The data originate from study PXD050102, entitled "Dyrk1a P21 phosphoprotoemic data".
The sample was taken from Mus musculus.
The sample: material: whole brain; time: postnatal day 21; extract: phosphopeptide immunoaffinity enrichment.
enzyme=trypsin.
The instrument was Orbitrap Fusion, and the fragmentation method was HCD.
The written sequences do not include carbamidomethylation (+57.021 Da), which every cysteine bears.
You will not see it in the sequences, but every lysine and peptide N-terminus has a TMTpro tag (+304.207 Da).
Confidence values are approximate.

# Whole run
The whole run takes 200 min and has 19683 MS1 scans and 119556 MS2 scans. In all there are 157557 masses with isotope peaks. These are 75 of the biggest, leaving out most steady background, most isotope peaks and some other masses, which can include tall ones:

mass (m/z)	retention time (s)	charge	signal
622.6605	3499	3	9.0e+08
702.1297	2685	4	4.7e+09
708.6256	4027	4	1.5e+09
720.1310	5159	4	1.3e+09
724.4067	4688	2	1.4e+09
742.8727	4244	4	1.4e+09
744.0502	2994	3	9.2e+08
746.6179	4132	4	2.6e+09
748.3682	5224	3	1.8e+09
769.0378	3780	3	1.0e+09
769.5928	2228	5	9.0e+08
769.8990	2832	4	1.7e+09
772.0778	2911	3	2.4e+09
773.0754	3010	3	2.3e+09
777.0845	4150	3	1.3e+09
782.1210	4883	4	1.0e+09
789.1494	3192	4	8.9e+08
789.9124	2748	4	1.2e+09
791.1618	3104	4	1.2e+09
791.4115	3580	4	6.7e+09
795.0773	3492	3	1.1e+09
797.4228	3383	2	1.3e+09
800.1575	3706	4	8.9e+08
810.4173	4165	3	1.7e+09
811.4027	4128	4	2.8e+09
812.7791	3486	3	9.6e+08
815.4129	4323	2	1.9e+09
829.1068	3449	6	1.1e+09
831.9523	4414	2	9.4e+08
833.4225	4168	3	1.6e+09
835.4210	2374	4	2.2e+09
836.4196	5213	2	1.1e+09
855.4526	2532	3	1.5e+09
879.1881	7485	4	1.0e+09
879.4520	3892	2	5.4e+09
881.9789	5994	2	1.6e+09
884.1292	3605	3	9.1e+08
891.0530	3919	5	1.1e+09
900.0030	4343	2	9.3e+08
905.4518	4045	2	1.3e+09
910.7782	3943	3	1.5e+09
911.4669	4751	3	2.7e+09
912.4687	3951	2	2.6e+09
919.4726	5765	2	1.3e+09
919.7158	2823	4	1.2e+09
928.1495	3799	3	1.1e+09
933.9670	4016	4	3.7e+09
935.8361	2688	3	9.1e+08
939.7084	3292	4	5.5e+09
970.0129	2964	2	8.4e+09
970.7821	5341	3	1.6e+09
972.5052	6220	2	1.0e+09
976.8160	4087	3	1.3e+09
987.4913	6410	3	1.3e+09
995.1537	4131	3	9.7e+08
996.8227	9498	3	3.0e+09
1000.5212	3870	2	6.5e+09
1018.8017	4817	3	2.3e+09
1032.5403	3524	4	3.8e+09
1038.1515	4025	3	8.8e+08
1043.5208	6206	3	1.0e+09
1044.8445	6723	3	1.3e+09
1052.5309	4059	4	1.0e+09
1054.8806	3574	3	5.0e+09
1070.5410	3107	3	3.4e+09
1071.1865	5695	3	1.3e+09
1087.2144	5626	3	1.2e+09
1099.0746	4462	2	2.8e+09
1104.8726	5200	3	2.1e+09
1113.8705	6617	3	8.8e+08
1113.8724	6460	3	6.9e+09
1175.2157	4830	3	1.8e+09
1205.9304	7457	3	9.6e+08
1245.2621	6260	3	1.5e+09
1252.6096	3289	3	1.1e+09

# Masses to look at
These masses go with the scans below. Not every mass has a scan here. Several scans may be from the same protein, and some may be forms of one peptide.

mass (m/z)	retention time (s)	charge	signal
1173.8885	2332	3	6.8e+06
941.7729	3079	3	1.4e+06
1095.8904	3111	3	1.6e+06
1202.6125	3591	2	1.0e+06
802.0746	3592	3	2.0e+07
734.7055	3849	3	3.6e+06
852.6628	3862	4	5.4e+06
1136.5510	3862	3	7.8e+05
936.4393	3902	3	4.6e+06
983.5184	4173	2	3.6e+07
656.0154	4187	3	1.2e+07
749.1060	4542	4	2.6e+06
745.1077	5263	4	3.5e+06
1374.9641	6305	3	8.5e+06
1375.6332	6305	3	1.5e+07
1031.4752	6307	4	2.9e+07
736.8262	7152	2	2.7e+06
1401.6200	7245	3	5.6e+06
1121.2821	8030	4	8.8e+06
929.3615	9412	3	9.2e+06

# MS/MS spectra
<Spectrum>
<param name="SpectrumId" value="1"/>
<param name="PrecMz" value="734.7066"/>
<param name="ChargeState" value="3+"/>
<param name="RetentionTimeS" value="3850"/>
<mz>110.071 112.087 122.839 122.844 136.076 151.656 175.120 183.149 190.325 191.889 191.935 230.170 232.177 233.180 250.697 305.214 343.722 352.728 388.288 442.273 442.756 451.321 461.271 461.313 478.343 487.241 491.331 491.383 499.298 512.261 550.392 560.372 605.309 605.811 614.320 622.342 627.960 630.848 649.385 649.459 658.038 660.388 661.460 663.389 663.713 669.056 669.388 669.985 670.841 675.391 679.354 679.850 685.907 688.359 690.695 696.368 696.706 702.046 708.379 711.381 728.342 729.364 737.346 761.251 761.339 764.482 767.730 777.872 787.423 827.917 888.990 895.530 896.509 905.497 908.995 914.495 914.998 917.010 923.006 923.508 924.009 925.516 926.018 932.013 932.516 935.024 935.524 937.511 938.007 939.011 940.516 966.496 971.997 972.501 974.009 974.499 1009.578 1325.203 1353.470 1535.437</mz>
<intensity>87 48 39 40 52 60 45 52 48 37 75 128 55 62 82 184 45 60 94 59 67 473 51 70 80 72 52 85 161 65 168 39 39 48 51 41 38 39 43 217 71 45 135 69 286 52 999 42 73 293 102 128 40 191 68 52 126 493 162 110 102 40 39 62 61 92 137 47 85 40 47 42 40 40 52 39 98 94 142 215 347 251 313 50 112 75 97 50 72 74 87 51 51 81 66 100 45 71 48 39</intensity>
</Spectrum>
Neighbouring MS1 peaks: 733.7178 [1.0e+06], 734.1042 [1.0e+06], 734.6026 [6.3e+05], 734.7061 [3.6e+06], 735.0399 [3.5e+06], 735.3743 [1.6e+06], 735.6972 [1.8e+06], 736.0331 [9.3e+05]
Candidates, best first:
  RS(+79.97)RES(+79.97)LNMDVVK (firm, 98%)
Source protein: Kinesin light chain 1 (Klc1, O88447)
Peak annotations: immonium R-NH3 = 112.087; tag ion = 305.214; b3-H3PO4²⁺ = 343.722; y1 = 451.321; b1 = 461.313; y2 = 550.392; b7-H3PO4²⁺ = 605.309; b7-H3PO4²⁺ iso1 = 605.811; y3 = 649.459; precursor-H3PO4³⁺ = 702.046; b9-H3PO4²⁺ = 728.342; y4 = 764.482; b10-H3PO4²⁺ = 777.872; y5 = 895.530; y6 = 1009.578

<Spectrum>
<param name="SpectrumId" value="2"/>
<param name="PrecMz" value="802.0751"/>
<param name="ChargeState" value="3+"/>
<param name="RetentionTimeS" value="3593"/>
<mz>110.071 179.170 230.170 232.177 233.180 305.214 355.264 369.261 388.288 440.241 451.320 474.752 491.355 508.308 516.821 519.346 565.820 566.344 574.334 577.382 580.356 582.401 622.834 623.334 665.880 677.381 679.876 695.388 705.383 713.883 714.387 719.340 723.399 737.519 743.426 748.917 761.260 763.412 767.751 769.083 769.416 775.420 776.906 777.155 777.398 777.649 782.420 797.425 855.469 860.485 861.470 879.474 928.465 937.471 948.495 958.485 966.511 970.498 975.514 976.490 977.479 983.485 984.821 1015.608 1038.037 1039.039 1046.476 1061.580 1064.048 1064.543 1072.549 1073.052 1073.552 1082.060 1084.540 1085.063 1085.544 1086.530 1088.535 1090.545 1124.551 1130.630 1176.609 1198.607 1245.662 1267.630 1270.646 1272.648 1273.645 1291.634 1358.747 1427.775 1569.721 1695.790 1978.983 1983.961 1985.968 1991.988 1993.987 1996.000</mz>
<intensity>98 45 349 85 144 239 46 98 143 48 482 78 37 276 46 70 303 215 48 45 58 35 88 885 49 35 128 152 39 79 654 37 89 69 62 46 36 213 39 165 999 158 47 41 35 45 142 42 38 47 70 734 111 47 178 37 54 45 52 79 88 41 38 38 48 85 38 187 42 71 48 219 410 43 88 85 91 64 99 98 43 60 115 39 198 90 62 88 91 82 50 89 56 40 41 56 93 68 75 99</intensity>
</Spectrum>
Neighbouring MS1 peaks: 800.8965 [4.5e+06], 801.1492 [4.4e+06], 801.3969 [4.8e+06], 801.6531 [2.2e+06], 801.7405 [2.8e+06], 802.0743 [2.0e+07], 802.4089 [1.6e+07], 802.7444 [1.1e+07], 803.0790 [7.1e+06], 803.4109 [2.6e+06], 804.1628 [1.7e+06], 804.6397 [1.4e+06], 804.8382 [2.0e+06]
Candidates, best first:
  KYDDDIS(+79.97)PSEDK (firm, 99%)
Source protein: Kinesin light chain 1 (Klc1, O88447)
Peak annotations: tag ion = 305.214; b1²⁺ = 369.261; y5²⁺ = 440.241; y1 = 451.320; y6-H3PO4²⁺ = 474.752; b3²⁺ = 508.308; b4²⁺ = 565.820; y2 = 566.344; b5²⁺ = 623.334; y3-H2O = 677.381; b6²⁺ = 679.876; y3 = 695.388; b7-H3PO4²⁺ = 714.387; b1 = 737.519; precursor-H3PO4³⁺ = 769.416; y4 = 782.420; y5-H2O = 861.470; y5 = 879.474; b11-H3PO4²⁺ = 928.465; y6-H3PO4 = 948.495; b3 = 1015.608; y6 = 1046.476; y7-H3PO4 = 1061.580; b4 = 1130.630; y8-H3PO4 = 1176.609; b5 = 1245.662; y9-H3PO4 = 1291.634; b6 = 1358.747; b7-H3PO4 = 1427.775; y11-H3PO4 = 1569.721

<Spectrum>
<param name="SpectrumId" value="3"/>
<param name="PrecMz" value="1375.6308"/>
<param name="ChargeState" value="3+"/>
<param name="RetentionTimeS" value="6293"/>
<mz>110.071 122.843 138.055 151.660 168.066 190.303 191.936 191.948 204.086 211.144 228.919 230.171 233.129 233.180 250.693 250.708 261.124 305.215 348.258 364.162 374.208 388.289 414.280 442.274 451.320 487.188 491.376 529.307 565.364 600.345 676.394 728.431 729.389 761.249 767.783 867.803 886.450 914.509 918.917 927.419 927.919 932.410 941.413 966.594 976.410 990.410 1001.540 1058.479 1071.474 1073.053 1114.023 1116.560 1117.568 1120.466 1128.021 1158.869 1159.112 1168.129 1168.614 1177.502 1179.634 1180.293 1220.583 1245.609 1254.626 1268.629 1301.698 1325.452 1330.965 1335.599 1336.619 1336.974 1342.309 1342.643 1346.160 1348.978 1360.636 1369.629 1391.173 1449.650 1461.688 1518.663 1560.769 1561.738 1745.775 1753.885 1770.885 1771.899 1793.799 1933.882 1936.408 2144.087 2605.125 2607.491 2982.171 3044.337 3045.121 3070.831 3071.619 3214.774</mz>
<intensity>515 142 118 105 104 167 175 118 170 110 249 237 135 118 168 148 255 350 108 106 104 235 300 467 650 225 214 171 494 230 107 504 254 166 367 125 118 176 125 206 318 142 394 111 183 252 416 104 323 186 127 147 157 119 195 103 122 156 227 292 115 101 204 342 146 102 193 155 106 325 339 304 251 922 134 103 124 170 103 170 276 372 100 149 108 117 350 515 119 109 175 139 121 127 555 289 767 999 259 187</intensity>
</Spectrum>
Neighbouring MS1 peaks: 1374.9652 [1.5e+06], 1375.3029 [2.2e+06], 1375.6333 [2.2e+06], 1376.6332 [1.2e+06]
Candidates, best first:
  HSAESSTSEDNS(+79.97)PEHPYLPLVTDEDSWYNK isolated at M+2 (firm, 98%)
Source protein: RUN domain-containing protein 3A (Rundc3a, O08576)
Peak annotations: immonium H = 110.071; internal-LP = 211.144; internal-PY-CO = 233.129; internal-PY = 261.124; tag ion = 305.215; internal-PEH = 364.162; internal-PYL = 374.208; a1 = 414.280; b1 = 442.274; y1 = 451.320; b2 = 529.307; y2 = 565.364; b3 = 600.345; y3 = 728.431; b4 = 729.389; y4 = 914.509; b15-H3PO4²⁺ = 941.413; b15²⁺ = 990.410; y5 = 1001.540; b17-H3PO4²⁺ = 1071.474; y6 = 1116.560; y6 iso1 = 1117.568; b17²⁺ = 1120.466; b18-H3PO4²⁺ = 1128.021; b9 = 1220.583; y7 = 1245.609; b10 = 1335.599; precursor-H3PO4³⁺ = 1342.309; y8-H2O = 1342.643; y8 = 1360.636; b11 = 1449.650; y9 = 1461.688; b12-H3PO4 = 1518.663; y10 = 1560.769; y24-H3PO4²⁺ = 1561.738; y12-NH3 = 1753.885; y12 = 1770.885; y12 iso1 = 1771.899; y15 = 2144.087

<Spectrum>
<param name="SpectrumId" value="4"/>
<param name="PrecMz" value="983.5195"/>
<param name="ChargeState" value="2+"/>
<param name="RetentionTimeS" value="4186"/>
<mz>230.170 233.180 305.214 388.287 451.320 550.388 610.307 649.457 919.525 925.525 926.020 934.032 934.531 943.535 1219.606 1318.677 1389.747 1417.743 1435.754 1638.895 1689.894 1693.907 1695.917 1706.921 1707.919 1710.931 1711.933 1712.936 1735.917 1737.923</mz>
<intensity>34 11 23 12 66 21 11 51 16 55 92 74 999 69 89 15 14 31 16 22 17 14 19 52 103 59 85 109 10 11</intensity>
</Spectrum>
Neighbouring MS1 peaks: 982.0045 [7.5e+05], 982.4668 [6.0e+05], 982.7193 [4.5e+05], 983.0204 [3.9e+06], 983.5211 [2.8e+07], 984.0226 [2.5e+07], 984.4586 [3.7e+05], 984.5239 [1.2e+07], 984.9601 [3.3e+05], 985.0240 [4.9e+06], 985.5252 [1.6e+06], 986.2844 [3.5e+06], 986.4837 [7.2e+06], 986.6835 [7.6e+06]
Candidates, best first:
  S(+79.97)RESLNMDVVK (tentative, 45%)
  SRES(+79.97)LNMDVVK (tentative, 40%)
The site of the modification is ambiguous.
Source protein: Kinesin light chain 1 (Klc1, O88447)
Peak annotations for the first candidate: tag ion = 305.214; y1 = 451.320; y2 = 550.388; b2-H2O = 610.307; y3 = 649.457; precursor-H3PO4²⁺ = 934.531; b8-H3PO4 = 1219.606; b9-H3PO4 = 1318.677; b10-H3PO4 = 1417.743

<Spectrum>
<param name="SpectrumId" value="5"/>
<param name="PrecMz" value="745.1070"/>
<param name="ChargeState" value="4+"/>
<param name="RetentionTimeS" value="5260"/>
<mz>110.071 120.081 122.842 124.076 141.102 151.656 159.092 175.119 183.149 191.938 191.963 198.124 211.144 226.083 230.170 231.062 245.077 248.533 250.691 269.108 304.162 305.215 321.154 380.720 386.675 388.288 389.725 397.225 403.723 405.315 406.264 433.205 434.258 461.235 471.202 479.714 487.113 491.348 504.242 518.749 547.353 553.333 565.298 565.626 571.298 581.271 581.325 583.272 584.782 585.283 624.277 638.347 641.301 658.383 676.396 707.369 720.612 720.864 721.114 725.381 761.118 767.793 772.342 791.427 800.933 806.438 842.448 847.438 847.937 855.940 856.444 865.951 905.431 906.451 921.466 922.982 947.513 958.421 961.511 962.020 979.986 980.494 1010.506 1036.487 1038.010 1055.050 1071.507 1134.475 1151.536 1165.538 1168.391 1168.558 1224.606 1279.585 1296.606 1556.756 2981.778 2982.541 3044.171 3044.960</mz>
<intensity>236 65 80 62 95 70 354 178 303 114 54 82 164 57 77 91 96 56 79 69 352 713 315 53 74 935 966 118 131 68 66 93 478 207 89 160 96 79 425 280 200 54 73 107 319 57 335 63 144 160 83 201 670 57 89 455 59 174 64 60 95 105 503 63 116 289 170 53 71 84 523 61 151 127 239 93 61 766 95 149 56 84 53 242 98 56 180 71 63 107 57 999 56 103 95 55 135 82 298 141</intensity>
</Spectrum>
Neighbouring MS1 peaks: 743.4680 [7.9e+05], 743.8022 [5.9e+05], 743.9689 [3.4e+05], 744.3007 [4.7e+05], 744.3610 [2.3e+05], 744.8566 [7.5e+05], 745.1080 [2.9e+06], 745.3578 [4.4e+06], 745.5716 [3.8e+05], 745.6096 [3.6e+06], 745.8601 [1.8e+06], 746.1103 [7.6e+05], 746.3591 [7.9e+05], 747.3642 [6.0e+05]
Candidates, best first:
  EFGS(+79.97)VDDENKPIWMHAEER (firm, 99%)
Source protein: Kinesin light chain 1 (Klc1, O88447)
Peak annotations: immonium H = 110.071; immonium F = 120.081; immonium W = 159.092; y1 = 175.119; internal-PI-CO = 183.149; internal-PI = 211.144; internal-DD = 231.062; internal-DE = 245.077; internal-MH = 269.108; y2 = 304.162; tag ion = 305.215; y5²⁺ = 321.154; y6²⁺ = 386.675; internal-PIW = 397.225; a1 = 406.264; y3 = 433.205; b1 = 434.258; y7-NH3²⁺ = 471.202; y7²⁺ = 479.714; y4 = 504.242; internal-NK = 547.353; a2 = 553.333; b2 = 581.325; y9²⁺ = 584.782; y9²⁺ iso1 = 585.283; y5-NH3 = 624.277; b3 = 638.347; y5 = 641.301; internal-ENK-H2O = 658.383; internal-ENK = 676.396; b4-H3PO4 = 707.369; precursor-H3PO4⁴⁺ = 720.612; precursor-H3PO4⁴⁺ iso1 = 720.864; precursor-H3PO4⁴⁺ iso2 = 721.114; y6 = 772.342; internal-DENK = 791.427; y10²⁺ = 800.933; b5-H3PO4 = 806.438; b10-H3PO4²⁺ = 856.444; b10²⁺ = 905.431; b6-H3PO4 = 921.466; y7 = 958.421; b12-H3PO4²⁺ = 961.511; b12-H3PO4²⁺ iso1 = 962.020; y13²⁺ = 979.986; y13²⁺ iso1 = 980.494; b12²⁺ = 1010.506; b7-H3PO4 = 1036.487; y8 = 1071.507; b7 = 1134.475; y9-NH3 = 1151.536; b8-H3PO4 = 1165.538; y9 = 1168.558; b9-H3PO4 = 1279.585

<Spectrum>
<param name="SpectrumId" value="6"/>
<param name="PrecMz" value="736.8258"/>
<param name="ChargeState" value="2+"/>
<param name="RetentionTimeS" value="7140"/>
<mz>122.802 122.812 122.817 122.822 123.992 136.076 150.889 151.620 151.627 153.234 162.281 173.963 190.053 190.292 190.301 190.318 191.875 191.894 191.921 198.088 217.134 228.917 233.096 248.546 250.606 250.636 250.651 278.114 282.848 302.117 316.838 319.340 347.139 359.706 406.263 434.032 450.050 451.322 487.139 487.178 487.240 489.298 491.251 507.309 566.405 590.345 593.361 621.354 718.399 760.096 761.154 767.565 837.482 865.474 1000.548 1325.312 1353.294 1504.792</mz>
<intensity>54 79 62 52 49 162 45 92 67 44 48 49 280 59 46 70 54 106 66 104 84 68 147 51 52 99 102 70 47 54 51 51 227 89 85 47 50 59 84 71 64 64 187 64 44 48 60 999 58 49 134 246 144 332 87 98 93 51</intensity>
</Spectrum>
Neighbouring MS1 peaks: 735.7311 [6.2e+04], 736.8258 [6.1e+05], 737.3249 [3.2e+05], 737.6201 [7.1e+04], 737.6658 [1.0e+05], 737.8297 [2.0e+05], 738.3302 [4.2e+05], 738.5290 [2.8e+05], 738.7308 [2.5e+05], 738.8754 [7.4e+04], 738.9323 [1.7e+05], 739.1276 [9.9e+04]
Candidates, best first:
  TTNPFYNT(+79.97)M (good, 95%)
Source protein: Protein phosphatase Slingshot homolog 2 (Ssh2, Q5SW75)
Peak annotations: immonium Y = 136.076; y2-H3PO4 = 233.096; y3-H3PO4 = 347.139; b1 = 406.263; b2-H2O = 489.298; b2 = 507.309; a3 = 593.361; b3 = 621.354; b4 = 718.399; a5 = 837.482; b5 = 865.474

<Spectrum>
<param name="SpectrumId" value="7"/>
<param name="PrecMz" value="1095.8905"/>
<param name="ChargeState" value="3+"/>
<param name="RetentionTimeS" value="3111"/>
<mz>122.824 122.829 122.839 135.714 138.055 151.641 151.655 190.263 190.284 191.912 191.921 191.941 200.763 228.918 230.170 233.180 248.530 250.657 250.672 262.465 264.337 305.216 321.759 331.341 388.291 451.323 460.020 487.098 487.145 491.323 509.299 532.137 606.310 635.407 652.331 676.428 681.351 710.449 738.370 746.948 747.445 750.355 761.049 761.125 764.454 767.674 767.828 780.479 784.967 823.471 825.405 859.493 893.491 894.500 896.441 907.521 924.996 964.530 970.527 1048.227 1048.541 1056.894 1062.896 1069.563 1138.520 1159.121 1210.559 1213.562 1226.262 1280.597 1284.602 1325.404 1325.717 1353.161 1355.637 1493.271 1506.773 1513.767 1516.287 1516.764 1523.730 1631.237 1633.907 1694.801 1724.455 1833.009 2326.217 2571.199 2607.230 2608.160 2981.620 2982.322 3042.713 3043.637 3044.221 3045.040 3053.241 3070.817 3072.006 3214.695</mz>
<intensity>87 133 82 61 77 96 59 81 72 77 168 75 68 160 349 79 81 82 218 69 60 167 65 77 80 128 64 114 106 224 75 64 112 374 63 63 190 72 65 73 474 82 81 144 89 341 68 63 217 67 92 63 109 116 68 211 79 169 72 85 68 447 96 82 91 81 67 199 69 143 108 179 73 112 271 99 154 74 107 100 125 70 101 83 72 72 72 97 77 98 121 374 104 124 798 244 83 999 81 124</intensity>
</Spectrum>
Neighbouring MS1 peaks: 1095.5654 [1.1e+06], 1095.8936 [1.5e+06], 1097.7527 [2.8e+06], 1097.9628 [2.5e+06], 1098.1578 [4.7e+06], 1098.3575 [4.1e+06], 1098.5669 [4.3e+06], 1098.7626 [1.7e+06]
Candidates, best first: none found

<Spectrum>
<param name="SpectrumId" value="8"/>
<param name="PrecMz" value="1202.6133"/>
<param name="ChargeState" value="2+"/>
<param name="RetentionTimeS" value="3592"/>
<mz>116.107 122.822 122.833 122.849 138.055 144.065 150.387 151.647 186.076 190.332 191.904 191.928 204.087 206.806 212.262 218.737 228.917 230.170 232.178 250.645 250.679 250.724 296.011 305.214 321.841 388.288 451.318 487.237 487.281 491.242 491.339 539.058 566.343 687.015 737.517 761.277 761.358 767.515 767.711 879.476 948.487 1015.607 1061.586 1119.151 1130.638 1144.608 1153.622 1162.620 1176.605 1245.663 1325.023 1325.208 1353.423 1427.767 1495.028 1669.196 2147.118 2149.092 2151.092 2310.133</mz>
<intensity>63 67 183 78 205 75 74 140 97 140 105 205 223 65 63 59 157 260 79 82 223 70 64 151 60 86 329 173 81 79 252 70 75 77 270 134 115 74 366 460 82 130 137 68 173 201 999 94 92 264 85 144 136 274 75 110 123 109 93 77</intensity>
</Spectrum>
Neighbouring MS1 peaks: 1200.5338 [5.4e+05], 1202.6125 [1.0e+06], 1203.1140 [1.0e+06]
Same neutral mass as scan 2, at another charge and at about the same time. Recurring here: that scan's b1, b3, b4, b5, y1, y2 and y5.
Candidates, best first:
  KYDDDIS(+79.97)PSEDK (firm, 99%)
Source protein: Kinesin light chain 1 (Klc1, O88447)
Peak annotations: tag ion = 305.214; y1 = 451.318; y2 = 566.343; b1 = 737.517; y5 = 879.476; y6-H3PO4 = 948.487; b3 = 1015.607; y7-H3PO4 = 1061.586; b4 = 1130.638; precursor-H3PO4²⁺ = 1153.622; y8-H3PO4 = 1176.605; b5 = 1245.663; b7-H3PO4 = 1427.767

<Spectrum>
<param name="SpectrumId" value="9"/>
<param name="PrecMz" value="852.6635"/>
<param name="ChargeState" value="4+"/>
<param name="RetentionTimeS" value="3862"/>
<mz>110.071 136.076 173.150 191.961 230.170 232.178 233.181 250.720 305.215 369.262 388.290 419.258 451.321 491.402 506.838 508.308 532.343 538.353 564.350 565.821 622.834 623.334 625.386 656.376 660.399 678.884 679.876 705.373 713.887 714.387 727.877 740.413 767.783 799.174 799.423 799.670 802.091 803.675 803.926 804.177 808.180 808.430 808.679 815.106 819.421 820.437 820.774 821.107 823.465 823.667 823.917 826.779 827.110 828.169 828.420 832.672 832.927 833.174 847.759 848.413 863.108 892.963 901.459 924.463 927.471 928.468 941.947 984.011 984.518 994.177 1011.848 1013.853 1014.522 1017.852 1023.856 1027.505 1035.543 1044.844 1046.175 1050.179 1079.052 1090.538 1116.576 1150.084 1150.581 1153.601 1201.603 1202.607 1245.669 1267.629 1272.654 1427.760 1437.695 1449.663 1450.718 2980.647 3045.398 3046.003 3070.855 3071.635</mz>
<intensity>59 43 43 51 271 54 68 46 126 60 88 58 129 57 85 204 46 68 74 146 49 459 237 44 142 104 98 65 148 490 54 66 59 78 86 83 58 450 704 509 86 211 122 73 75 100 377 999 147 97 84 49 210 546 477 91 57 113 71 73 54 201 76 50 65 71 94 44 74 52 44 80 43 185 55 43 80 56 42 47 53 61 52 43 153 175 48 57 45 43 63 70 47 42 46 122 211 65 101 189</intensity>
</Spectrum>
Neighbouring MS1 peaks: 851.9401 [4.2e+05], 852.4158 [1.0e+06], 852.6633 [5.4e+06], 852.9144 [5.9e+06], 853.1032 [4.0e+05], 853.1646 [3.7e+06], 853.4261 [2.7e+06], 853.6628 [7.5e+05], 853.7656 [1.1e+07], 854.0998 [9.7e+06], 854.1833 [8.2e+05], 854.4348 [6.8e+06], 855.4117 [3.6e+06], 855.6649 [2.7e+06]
Against scan 2, the neutral mass is about 1003.42 Da heavier. Shared peaks include that scan's b1²⁺, b3²⁺, b4²⁺, b5, b5²⁺, b6²⁺ and y1. Moved by the same mass, divided by the ion's charge: scan 2's y5²⁺ to 941.947 (y11²⁺ here).
Candidates, best first:
  KYDDDIS(+79.97)PSEDKDS(+79.97)DSSK (firm, 99%)
Source protein: Kinesin light chain 1 (Klc1, O88447)
Peak annotations: immonium Y = 136.076; tag ion = 305.215; b1²⁺ = 369.262; y1 = 451.321; b3²⁺ = 508.308; y2 = 538.353; b4²⁺ = 565.821; b5²⁺ = 623.334; y3 = 625.386; y7-H3PO4²⁺ = 678.884; b6²⁺ = 679.876; b7-H3PO4²⁺ = 714.387; y7²⁺ = 727.877; y4 = 740.413; precursor-H3PO4⁴⁺ = 828.169; precursor-H3PO4⁴⁺ iso1 = 828.420; precursor-NH3⁴⁺ = 848.413; y11-H3PO4²⁺ = 892.963; y6-H3PO4 = 924.463; b11-H3PO4²⁺ = 928.468; y11²⁺ = 941.947; b5 = 1245.669; b7-H3PO4 = 1427.760

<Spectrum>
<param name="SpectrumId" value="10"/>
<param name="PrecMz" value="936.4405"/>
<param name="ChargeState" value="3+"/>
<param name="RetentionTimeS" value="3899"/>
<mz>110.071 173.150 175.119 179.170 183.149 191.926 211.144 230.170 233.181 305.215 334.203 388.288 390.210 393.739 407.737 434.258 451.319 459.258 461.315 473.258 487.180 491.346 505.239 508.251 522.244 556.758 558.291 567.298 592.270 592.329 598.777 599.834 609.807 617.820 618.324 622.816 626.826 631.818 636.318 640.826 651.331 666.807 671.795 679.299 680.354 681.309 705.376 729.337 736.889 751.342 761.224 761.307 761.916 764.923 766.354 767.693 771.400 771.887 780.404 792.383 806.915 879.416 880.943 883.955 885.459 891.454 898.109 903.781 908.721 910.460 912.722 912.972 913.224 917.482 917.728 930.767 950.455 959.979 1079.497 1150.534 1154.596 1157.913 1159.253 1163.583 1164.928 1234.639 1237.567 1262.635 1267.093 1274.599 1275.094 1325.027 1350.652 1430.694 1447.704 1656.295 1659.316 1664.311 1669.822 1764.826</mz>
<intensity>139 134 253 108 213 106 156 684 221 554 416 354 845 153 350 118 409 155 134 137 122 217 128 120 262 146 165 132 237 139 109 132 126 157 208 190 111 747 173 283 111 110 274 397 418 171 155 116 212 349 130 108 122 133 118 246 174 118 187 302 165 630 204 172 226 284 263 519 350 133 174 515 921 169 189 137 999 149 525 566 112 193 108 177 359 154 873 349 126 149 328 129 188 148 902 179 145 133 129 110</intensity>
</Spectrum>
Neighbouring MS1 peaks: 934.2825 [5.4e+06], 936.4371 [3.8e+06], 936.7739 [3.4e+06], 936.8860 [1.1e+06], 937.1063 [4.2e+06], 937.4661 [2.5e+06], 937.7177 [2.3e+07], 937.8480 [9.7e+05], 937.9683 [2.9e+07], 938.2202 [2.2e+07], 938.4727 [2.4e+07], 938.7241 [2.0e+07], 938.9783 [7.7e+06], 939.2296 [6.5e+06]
Candidates, best first:
  RHS(+79.97)FMSTEPLSAEASLSSDSQR (firm, 99%)
Source protein: RUN domain-containing protein 3A (Rundc3a, O08576)
Peak annotations: immonium H = 110.071; y1 = 175.119; internal-PL-CO = 183.149; internal-PL = 211.144; tag ion = 305.215; b3-H3PO4²⁺ = 334.203; y3 = 390.210; b4-H3PO4²⁺ = 407.737; b1 = 461.315; b5-H3PO4²⁺ = 473.258; y4 = 505.239; b5²⁺ = 522.244; b6-H2O²⁺ = 556.758; b7-H3PO4²⁺ = 567.298; y5 = 592.270; b8-H3PO4²⁺ = 631.818; b8-H2O²⁺ = 671.795; y6 = 679.299; b9²⁺ = 729.337; b10-H3PO4²⁺ = 736.889; b11-H3PO4²⁺ = 780.404; y7 = 792.383; y8 = 879.416; precursor-H3PO4³⁺ = 903.781; precursor-NH3³⁺ = 930.767; y9 = 950.455; y10 = 1079.497; y11 = 1150.534; y12 = 1237.567; b8-H3PO4 = 1262.635; y13 = 1350.652; y14 = 1447.704; y17 = 1764.826

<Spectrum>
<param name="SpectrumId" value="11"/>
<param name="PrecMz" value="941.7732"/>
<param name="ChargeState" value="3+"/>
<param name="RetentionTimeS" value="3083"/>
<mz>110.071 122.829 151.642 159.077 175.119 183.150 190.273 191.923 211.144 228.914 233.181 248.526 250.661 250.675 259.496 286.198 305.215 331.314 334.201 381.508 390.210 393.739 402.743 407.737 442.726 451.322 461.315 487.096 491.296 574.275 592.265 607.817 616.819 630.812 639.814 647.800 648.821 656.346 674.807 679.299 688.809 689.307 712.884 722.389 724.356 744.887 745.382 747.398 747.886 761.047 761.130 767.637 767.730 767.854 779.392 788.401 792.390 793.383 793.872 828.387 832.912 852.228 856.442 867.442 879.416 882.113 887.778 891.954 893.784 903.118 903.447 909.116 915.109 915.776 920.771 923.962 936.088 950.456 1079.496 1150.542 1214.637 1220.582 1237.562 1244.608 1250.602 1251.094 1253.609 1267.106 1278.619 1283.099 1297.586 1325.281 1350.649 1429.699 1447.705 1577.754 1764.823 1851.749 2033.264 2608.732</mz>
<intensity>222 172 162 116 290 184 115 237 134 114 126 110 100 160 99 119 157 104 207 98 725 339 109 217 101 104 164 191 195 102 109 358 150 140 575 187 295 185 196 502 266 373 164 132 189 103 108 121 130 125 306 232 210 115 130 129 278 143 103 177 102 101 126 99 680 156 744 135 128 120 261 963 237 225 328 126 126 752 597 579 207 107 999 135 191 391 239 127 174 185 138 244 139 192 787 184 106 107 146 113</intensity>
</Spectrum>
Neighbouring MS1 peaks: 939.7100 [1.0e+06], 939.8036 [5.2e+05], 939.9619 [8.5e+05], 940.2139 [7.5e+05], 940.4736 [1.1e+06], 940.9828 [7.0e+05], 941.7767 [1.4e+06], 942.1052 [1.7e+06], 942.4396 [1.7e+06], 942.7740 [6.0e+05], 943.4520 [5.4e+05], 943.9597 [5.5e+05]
Against scan 10, the neutral mass is about 16.00 Da heavier. Shared peaks include scan 10's y8, y9, y10, y11, y12, y13, y14 and y17.
Candidates, best first:
  RHS(+79.97)FM(+15.99)STEPLSAEASLSSDSQR (firm, 99%)
Source protein: RUN domain-containing protein 3A (Rundc3a, O08576)
Peak annotations: immonium H = 110.071; internal-SA = 159.077; y1 = 175.119; internal-PL-CO = 183.150; internal-PL = 211.144; tag ion = 305.215; b3-H3PO4²⁺ = 334.201; y3 = 390.210; b4-H3PO4²⁺ = 407.737; b1 = 461.315; y5 = 592.265; b8-H3PO4²⁺ = 639.814; y6 = 679.299; b8²⁺ = 688.809; b8²⁺ iso1 = 689.307; y14²⁺ = 724.356; b10-H3PO4²⁺ = 744.887; b10-H3PO4²⁺ iso1 = 745.382; b11-H3PO4²⁺ = 788.401; y7 = 792.390; b10²⁺ = 793.872; b11-H2O²⁺ = 828.387; y8 = 879.416; precursor-H3PO4³⁺ = 909.116; b14-H3PO4²⁺ = 923.962; precursor-NH3³⁺ = 936.088; y9 = 950.456; y10 = 1079.496; y11 = 1150.542; y12 = 1237.562; b8-H3PO4 = 1278.619; y13 = 1350.649; y14-H2O = 1429.699; y14 = 1447.705; y17 = 1764.823

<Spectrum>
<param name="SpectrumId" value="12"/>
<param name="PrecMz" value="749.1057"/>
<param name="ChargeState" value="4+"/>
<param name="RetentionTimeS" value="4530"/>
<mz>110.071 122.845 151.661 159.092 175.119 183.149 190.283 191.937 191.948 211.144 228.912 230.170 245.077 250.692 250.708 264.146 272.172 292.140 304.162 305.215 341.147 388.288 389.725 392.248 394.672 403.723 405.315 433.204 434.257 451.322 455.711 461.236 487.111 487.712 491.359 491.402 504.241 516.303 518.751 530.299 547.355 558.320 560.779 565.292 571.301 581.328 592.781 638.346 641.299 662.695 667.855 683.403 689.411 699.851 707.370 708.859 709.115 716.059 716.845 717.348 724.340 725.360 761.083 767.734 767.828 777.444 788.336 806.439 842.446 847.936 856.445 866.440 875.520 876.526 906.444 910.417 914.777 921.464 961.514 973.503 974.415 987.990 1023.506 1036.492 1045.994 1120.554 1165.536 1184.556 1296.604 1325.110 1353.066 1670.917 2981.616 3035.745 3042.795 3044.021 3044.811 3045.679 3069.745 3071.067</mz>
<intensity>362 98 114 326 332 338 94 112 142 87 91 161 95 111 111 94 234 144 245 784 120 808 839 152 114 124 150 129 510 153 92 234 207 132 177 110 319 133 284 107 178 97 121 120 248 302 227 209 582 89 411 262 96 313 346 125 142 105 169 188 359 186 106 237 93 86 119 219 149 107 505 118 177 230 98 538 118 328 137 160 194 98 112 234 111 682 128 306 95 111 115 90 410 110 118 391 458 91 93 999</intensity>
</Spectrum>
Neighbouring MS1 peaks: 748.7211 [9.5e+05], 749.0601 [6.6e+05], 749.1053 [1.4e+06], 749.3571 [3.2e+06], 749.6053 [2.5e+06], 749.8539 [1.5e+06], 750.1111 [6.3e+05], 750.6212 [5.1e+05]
Against scan 5, the neutral mass is about 15.99 Da heavier. The peaks in common include scan 5's b1, b2, b3, y1, y2, y3, y4 and y5. Shifted by that mass, divided by the ion's charge: scan 5's y6 to 788.336, y6²⁺ to 394.672, y7 to 974.415, y7²⁺ to 487.712, y9 to 1184.556.
Candidates, best first:
  EFGS(+79.97)VDDENKPIWM(+15.99)HAEER (firm, 99%)
Source protein: Kinesin light chain 1 (Klc1, O88447)
Peak annotations: immonium H = 110.071; immonium W = 159.092; y1 = 175.119; y2 = 304.162; tag ion = 305.215; y6²⁺ = 394.672; y3 = 433.204; b1 = 434.257; y7-CH4SO²⁺ = 455.711; y7²⁺ = 487.712; y4 = 504.241; y9-CH4SO²⁺ = 560.779; b2 = 581.328; y9²⁺ = 592.781; b3 = 638.346; y5 = 641.299; b4-H3PO4 = 707.370; y6-CH4SO = 724.340; y6 = 788.336; b5-H3PO4 = 806.439; b10-H3PO4²⁺ = 856.445; y7-CH4SO = 910.417; b6-H3PO4 = 921.464; b12-H3PO4²⁺ = 961.514; y7 = 974.415; y13²⁺ = 987.990; y8-CH4SO = 1023.506; b7-H3PO4 = 1036.492; y9-CH4SO = 1120.554; b8-H3PO4 = 1165.536; y9 = 1184.556

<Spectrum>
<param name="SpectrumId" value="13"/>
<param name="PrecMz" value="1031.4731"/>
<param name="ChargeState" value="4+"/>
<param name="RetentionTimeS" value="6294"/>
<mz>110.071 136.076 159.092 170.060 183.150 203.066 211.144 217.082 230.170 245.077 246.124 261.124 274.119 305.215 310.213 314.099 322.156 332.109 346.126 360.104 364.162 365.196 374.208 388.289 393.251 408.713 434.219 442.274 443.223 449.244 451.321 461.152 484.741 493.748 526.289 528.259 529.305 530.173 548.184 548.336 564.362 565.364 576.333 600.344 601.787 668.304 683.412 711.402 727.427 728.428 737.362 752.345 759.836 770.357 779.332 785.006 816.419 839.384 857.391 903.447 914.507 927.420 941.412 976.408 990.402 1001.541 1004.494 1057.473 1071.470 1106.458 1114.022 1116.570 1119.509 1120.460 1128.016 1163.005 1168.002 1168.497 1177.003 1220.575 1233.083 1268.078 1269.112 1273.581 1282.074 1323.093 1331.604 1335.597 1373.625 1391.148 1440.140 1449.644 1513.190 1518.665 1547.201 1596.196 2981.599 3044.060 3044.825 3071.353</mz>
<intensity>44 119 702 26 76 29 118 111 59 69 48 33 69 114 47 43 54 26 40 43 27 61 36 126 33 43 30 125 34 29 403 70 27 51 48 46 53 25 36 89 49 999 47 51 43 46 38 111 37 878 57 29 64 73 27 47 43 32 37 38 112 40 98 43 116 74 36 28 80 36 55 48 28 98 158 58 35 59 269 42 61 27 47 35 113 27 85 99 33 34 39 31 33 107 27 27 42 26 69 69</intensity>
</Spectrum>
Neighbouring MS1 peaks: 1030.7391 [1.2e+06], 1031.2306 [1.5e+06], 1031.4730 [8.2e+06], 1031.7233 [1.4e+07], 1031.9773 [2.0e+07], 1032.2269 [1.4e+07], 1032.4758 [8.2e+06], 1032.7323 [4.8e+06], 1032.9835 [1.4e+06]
Candidates, best first:
  HSAESSTSEDNS(+79.97)PEHPYLPLVTDEDSWYNK (firm, 99%)
Source protein: RUN domain-containing protein 3A (Rundc3a, O08576)
Peak annotations: immonium H = 110.071; immonium Y = 136.076; immonium W = 159.092; internal-LP-CO = 183.150; internal-DS = 203.066; internal-LP = 211.144; internal-ES = 217.082; internal-ED = 245.077; internal-SW-CO = 246.124; internal-PY = 261.124; internal-SW = 274.119; tag ion = 305.215; internal-PLV = 310.213; internal-SED-H2O = 314.099; internal-SED = 332.109; internal-TDE = 346.126; internal-DED = 360.104; internal-PEH = 364.162; b4²⁺ = 365.196; internal-PYL = 374.208; b5²⁺ = 408.713; b1 = 442.274; b6-H2O²⁺ = 443.223; y4-NH3²⁺ = 449.244; y1 = 451.321; internal-TDED = 461.152; b7-H2O²⁺ = 493.748; internal-PLVTD = 526.289; b2 = 529.305; y2-NH3 = 548.336; y2 = 565.364; b3 = 600.344; b9-H2O²⁺ = 601.787; b10²⁺ = 668.304; internal-PYLPLV = 683.412; y3-NH3 = 711.402; y3 = 728.428; internal-PEHPYL = 737.362; b12-H3PO4²⁺ = 759.836; b18³⁺ = 785.006; b5 = 816.419; b6 = 903.447; y4 = 914.507; b15-H3PO4²⁺ = 941.412; b15²⁺ = 990.402; y5 = 1001.541; b7 = 1004.494; b17-H3PO4²⁺ = 1071.470; y6 = 1116.570; b17²⁺ = 1120.460; b18-H3PO4²⁺ = 1128.016; b18-H2O²⁺ = 1168.002; b18-NH3²⁺ = 1168.497; b18²⁺ = 1177.003; b9 = 1220.575; b20-H3PO4²⁺ = 1233.083; b20²⁺ = 1282.074; b21-NH3²⁺ = 1323.093; b21²⁺ = 1331.604; b10 = 1335.597; b22-NH3²⁺ = 1373.625; b11 = 1449.644; b12-H3PO4 = 1518.665; b26-H2O²⁺ = 1596.196

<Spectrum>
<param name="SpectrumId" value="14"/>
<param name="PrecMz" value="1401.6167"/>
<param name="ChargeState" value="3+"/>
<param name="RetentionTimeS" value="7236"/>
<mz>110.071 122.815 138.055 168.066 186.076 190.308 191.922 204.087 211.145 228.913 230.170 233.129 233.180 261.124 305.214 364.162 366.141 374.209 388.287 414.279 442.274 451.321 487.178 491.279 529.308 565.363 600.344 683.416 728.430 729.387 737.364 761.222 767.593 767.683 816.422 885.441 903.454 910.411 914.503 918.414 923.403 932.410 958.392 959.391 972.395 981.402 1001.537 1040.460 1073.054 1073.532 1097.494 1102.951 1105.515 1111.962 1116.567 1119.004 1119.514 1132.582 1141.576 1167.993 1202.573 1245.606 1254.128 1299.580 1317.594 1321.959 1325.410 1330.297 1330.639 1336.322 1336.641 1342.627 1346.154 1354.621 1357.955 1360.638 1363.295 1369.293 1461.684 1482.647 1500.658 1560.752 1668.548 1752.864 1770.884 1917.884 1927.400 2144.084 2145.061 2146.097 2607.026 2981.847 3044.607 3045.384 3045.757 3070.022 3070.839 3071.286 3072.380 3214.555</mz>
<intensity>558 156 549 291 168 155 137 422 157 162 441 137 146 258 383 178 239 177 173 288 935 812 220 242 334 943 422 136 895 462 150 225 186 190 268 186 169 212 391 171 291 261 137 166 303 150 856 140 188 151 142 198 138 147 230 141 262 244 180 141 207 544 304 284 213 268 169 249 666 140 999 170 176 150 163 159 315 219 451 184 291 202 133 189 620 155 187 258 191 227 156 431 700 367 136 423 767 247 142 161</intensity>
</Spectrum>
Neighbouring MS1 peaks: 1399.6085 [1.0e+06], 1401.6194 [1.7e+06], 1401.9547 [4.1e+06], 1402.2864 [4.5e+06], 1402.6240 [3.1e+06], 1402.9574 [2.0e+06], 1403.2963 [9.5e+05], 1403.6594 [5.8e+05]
Relative to scan 13, the neutral mass is about 79.96 Da heavier. Shared peaks include scan 13's b5, b6, y1, y2, y3, y4, y5 and y6.
Candidates, best first:
  HSAESSTS(+79.97)EDNS(+79.97)PEHPYLPLVTDEDSWYNK (fair, 65%)
  HSAESST(+79.97)SEDNS(+79.97)PEHPYLPLVTDEDSWYNK (speculative, 25%)
  HSAESS(+79.97)TSEDNS(+79.97)PEHPYLPLVTDEDSWYNK (speculative, 5%)
The site of the modification is ambiguous.
Source protein: RUN domain-containing protein 3A (Rundc3a, O08576)
Peak annotations for the first candidate: immonium H = 110.071; internal-LP = 211.145; internal-PY-CO = 233.129; internal-PY = 261.124; tag ion = 305.214; internal-PEH = 364.162; internal-PYL = 374.209; a1 = 414.279; b1 = 442.274; y1 = 451.321; b2 = 529.308; y2 = 565.363; b3 = 600.344; internal-PYLPLV = 683.416; y3 = 728.430; b4 = 729.387; internal-PEHPYL = 737.364; b5 = 816.422; b6-H2O = 885.441; b6 = 903.454; y4 = 914.503; b15-H3PO4²⁺ = 981.402; y5 = 1001.537; y6 = 1116.567; b18-H3PO4²⁺ = 1167.993; b9-H3PO4 = 1202.573; y7 = 1245.606; y18²⁺ = 1254.128; b10-H3PO4 = 1317.594; y8-H2O = 1342.627; y8 = 1360.638; y9 = 1461.684; y10 = 1560.752; y12-H2O = 1752.864; y12 = 1770.884; y15 = 2144.084

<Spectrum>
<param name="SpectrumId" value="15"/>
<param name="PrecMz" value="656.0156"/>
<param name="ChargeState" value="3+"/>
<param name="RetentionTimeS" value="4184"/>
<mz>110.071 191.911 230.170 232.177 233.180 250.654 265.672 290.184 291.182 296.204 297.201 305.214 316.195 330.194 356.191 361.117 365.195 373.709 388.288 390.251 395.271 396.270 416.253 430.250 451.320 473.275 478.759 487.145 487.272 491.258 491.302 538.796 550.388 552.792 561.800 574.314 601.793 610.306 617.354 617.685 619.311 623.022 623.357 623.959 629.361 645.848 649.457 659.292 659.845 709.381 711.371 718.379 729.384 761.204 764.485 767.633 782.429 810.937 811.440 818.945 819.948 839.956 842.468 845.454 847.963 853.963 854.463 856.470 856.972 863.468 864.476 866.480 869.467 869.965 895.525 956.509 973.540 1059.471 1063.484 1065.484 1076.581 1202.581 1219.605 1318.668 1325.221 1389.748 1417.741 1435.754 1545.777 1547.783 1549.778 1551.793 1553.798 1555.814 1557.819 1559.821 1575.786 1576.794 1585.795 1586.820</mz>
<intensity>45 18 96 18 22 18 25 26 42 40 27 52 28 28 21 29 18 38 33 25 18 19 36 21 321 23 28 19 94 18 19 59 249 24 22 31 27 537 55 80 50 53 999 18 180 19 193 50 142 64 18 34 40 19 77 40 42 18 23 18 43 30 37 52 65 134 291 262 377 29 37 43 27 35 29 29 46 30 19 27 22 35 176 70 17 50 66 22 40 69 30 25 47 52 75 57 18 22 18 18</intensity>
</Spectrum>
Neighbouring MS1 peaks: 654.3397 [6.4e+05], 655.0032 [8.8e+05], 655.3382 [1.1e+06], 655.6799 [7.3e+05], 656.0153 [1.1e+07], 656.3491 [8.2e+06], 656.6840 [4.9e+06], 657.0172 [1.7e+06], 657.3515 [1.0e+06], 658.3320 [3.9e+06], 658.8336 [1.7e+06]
Against scan 1, the neutral mass is about 236.07 Da lighter. Recurring here: that scan's y1, y2, y3, y4 and y5.
Candidates, best first:
  S(+79.97)RESLNMDVVK (good, 95%)
Source protein: Kinesin light chain 1 (Klc1, O88447)
Peak annotations: b2-H3PO4²⁺ = 265.672; tag ion = 305.214; b3-H3PO4²⁺ = 330.194; internal-NMD = 361.117; b4-H3PO4²⁺ = 373.709; b5-H3PO4²⁺ = 430.250; y1 = 451.320; b6-H3PO4²⁺ = 487.272; y2 = 550.388; b7-H3PO4²⁺ = 552.792; b2-H2O = 610.306; precursor-H3PO4³⁺ = 623.357; y3 = 649.457; b8²⁺ = 659.292; b9-H3PO4²⁺ = 659.845; b10-H3PO4²⁺ = 709.381; y4 = 764.485; y5 = 895.525; b6-H3PO4 = 973.540; b8-H3PO4 = 1219.605; b9-H3PO4 = 1318.668; b10-H3PO4 = 1417.741

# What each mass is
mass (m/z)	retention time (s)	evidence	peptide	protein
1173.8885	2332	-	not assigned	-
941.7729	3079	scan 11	RHS(+79.97)FM(+15.99)STEPLSAEASLSSDSQR	Rundc3a
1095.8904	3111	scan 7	not assigned	-
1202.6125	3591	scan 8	KYDDDIS(+79.97)PSEDK	Klc1
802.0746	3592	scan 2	KYDDDIS(+79.97)PSEDK	Klc1
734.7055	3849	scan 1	RS(+79.97)RES(+79.97)LNMDVVK	Klc1
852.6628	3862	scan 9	KYDDDIS(+79.97)PSEDKDS(+79.97)DSSK	Klc1
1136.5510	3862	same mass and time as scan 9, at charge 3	KYDDDIS(+79.97)PSEDKDS(+79.97)DSSK	Klc1
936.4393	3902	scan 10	RHS(+79.97)FMSTEPLSAEASLSSDSQR	Rundc3a
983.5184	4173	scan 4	S(+79.97)RESLNMDVVK (site uncertain)	Klc1
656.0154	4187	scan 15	S(+79.97)RESLNMDVVK	Klc1
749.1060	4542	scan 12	EFGS(+79.97)VDDENKPIWM(+15.99)HAEER	Klc1
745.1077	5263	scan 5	EFGS(+79.97)VDDENKPIWMHAEER	Klc1
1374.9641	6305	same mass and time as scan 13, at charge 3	HSAESSTSEDNS(+79.97)PEHPYLPLVTDEDSWYNK	Rundc3a
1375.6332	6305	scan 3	HSAESSTSEDNS(+79.97)PEHPYLPLVTDEDSWYNK isolated at M+2	Rundc3a
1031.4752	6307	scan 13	HSAESSTSEDNS(+79.97)PEHPYLPLVTDEDSWYNK	Rundc3a
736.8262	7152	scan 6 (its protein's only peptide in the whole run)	TTNPFYNT(+79.97)M	Ssh2 (rests on one peptide)
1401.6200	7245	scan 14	HSAESSTS(+79.97)EDNS(+79.97)PEHPYLPLVTDEDSWYNK (site uncertain)	Rundc3a
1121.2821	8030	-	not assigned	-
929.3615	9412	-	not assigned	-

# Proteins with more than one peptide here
- Scans 1, 2, 4, 5, 8, 9, 12 and 15: 5 peptides of Kinesin light chain 1 (Klc1, O88447). These scans cover residues 156-173, 414-432 and 519-530 of its 541 residues.
- Scans 3, 10, 11, 13 and 14: 2 peptides of RUN domain-containing protein 3A (Rundc3a, O08576). These scans cover residues 221-250 and 364-385 of its 446 residues.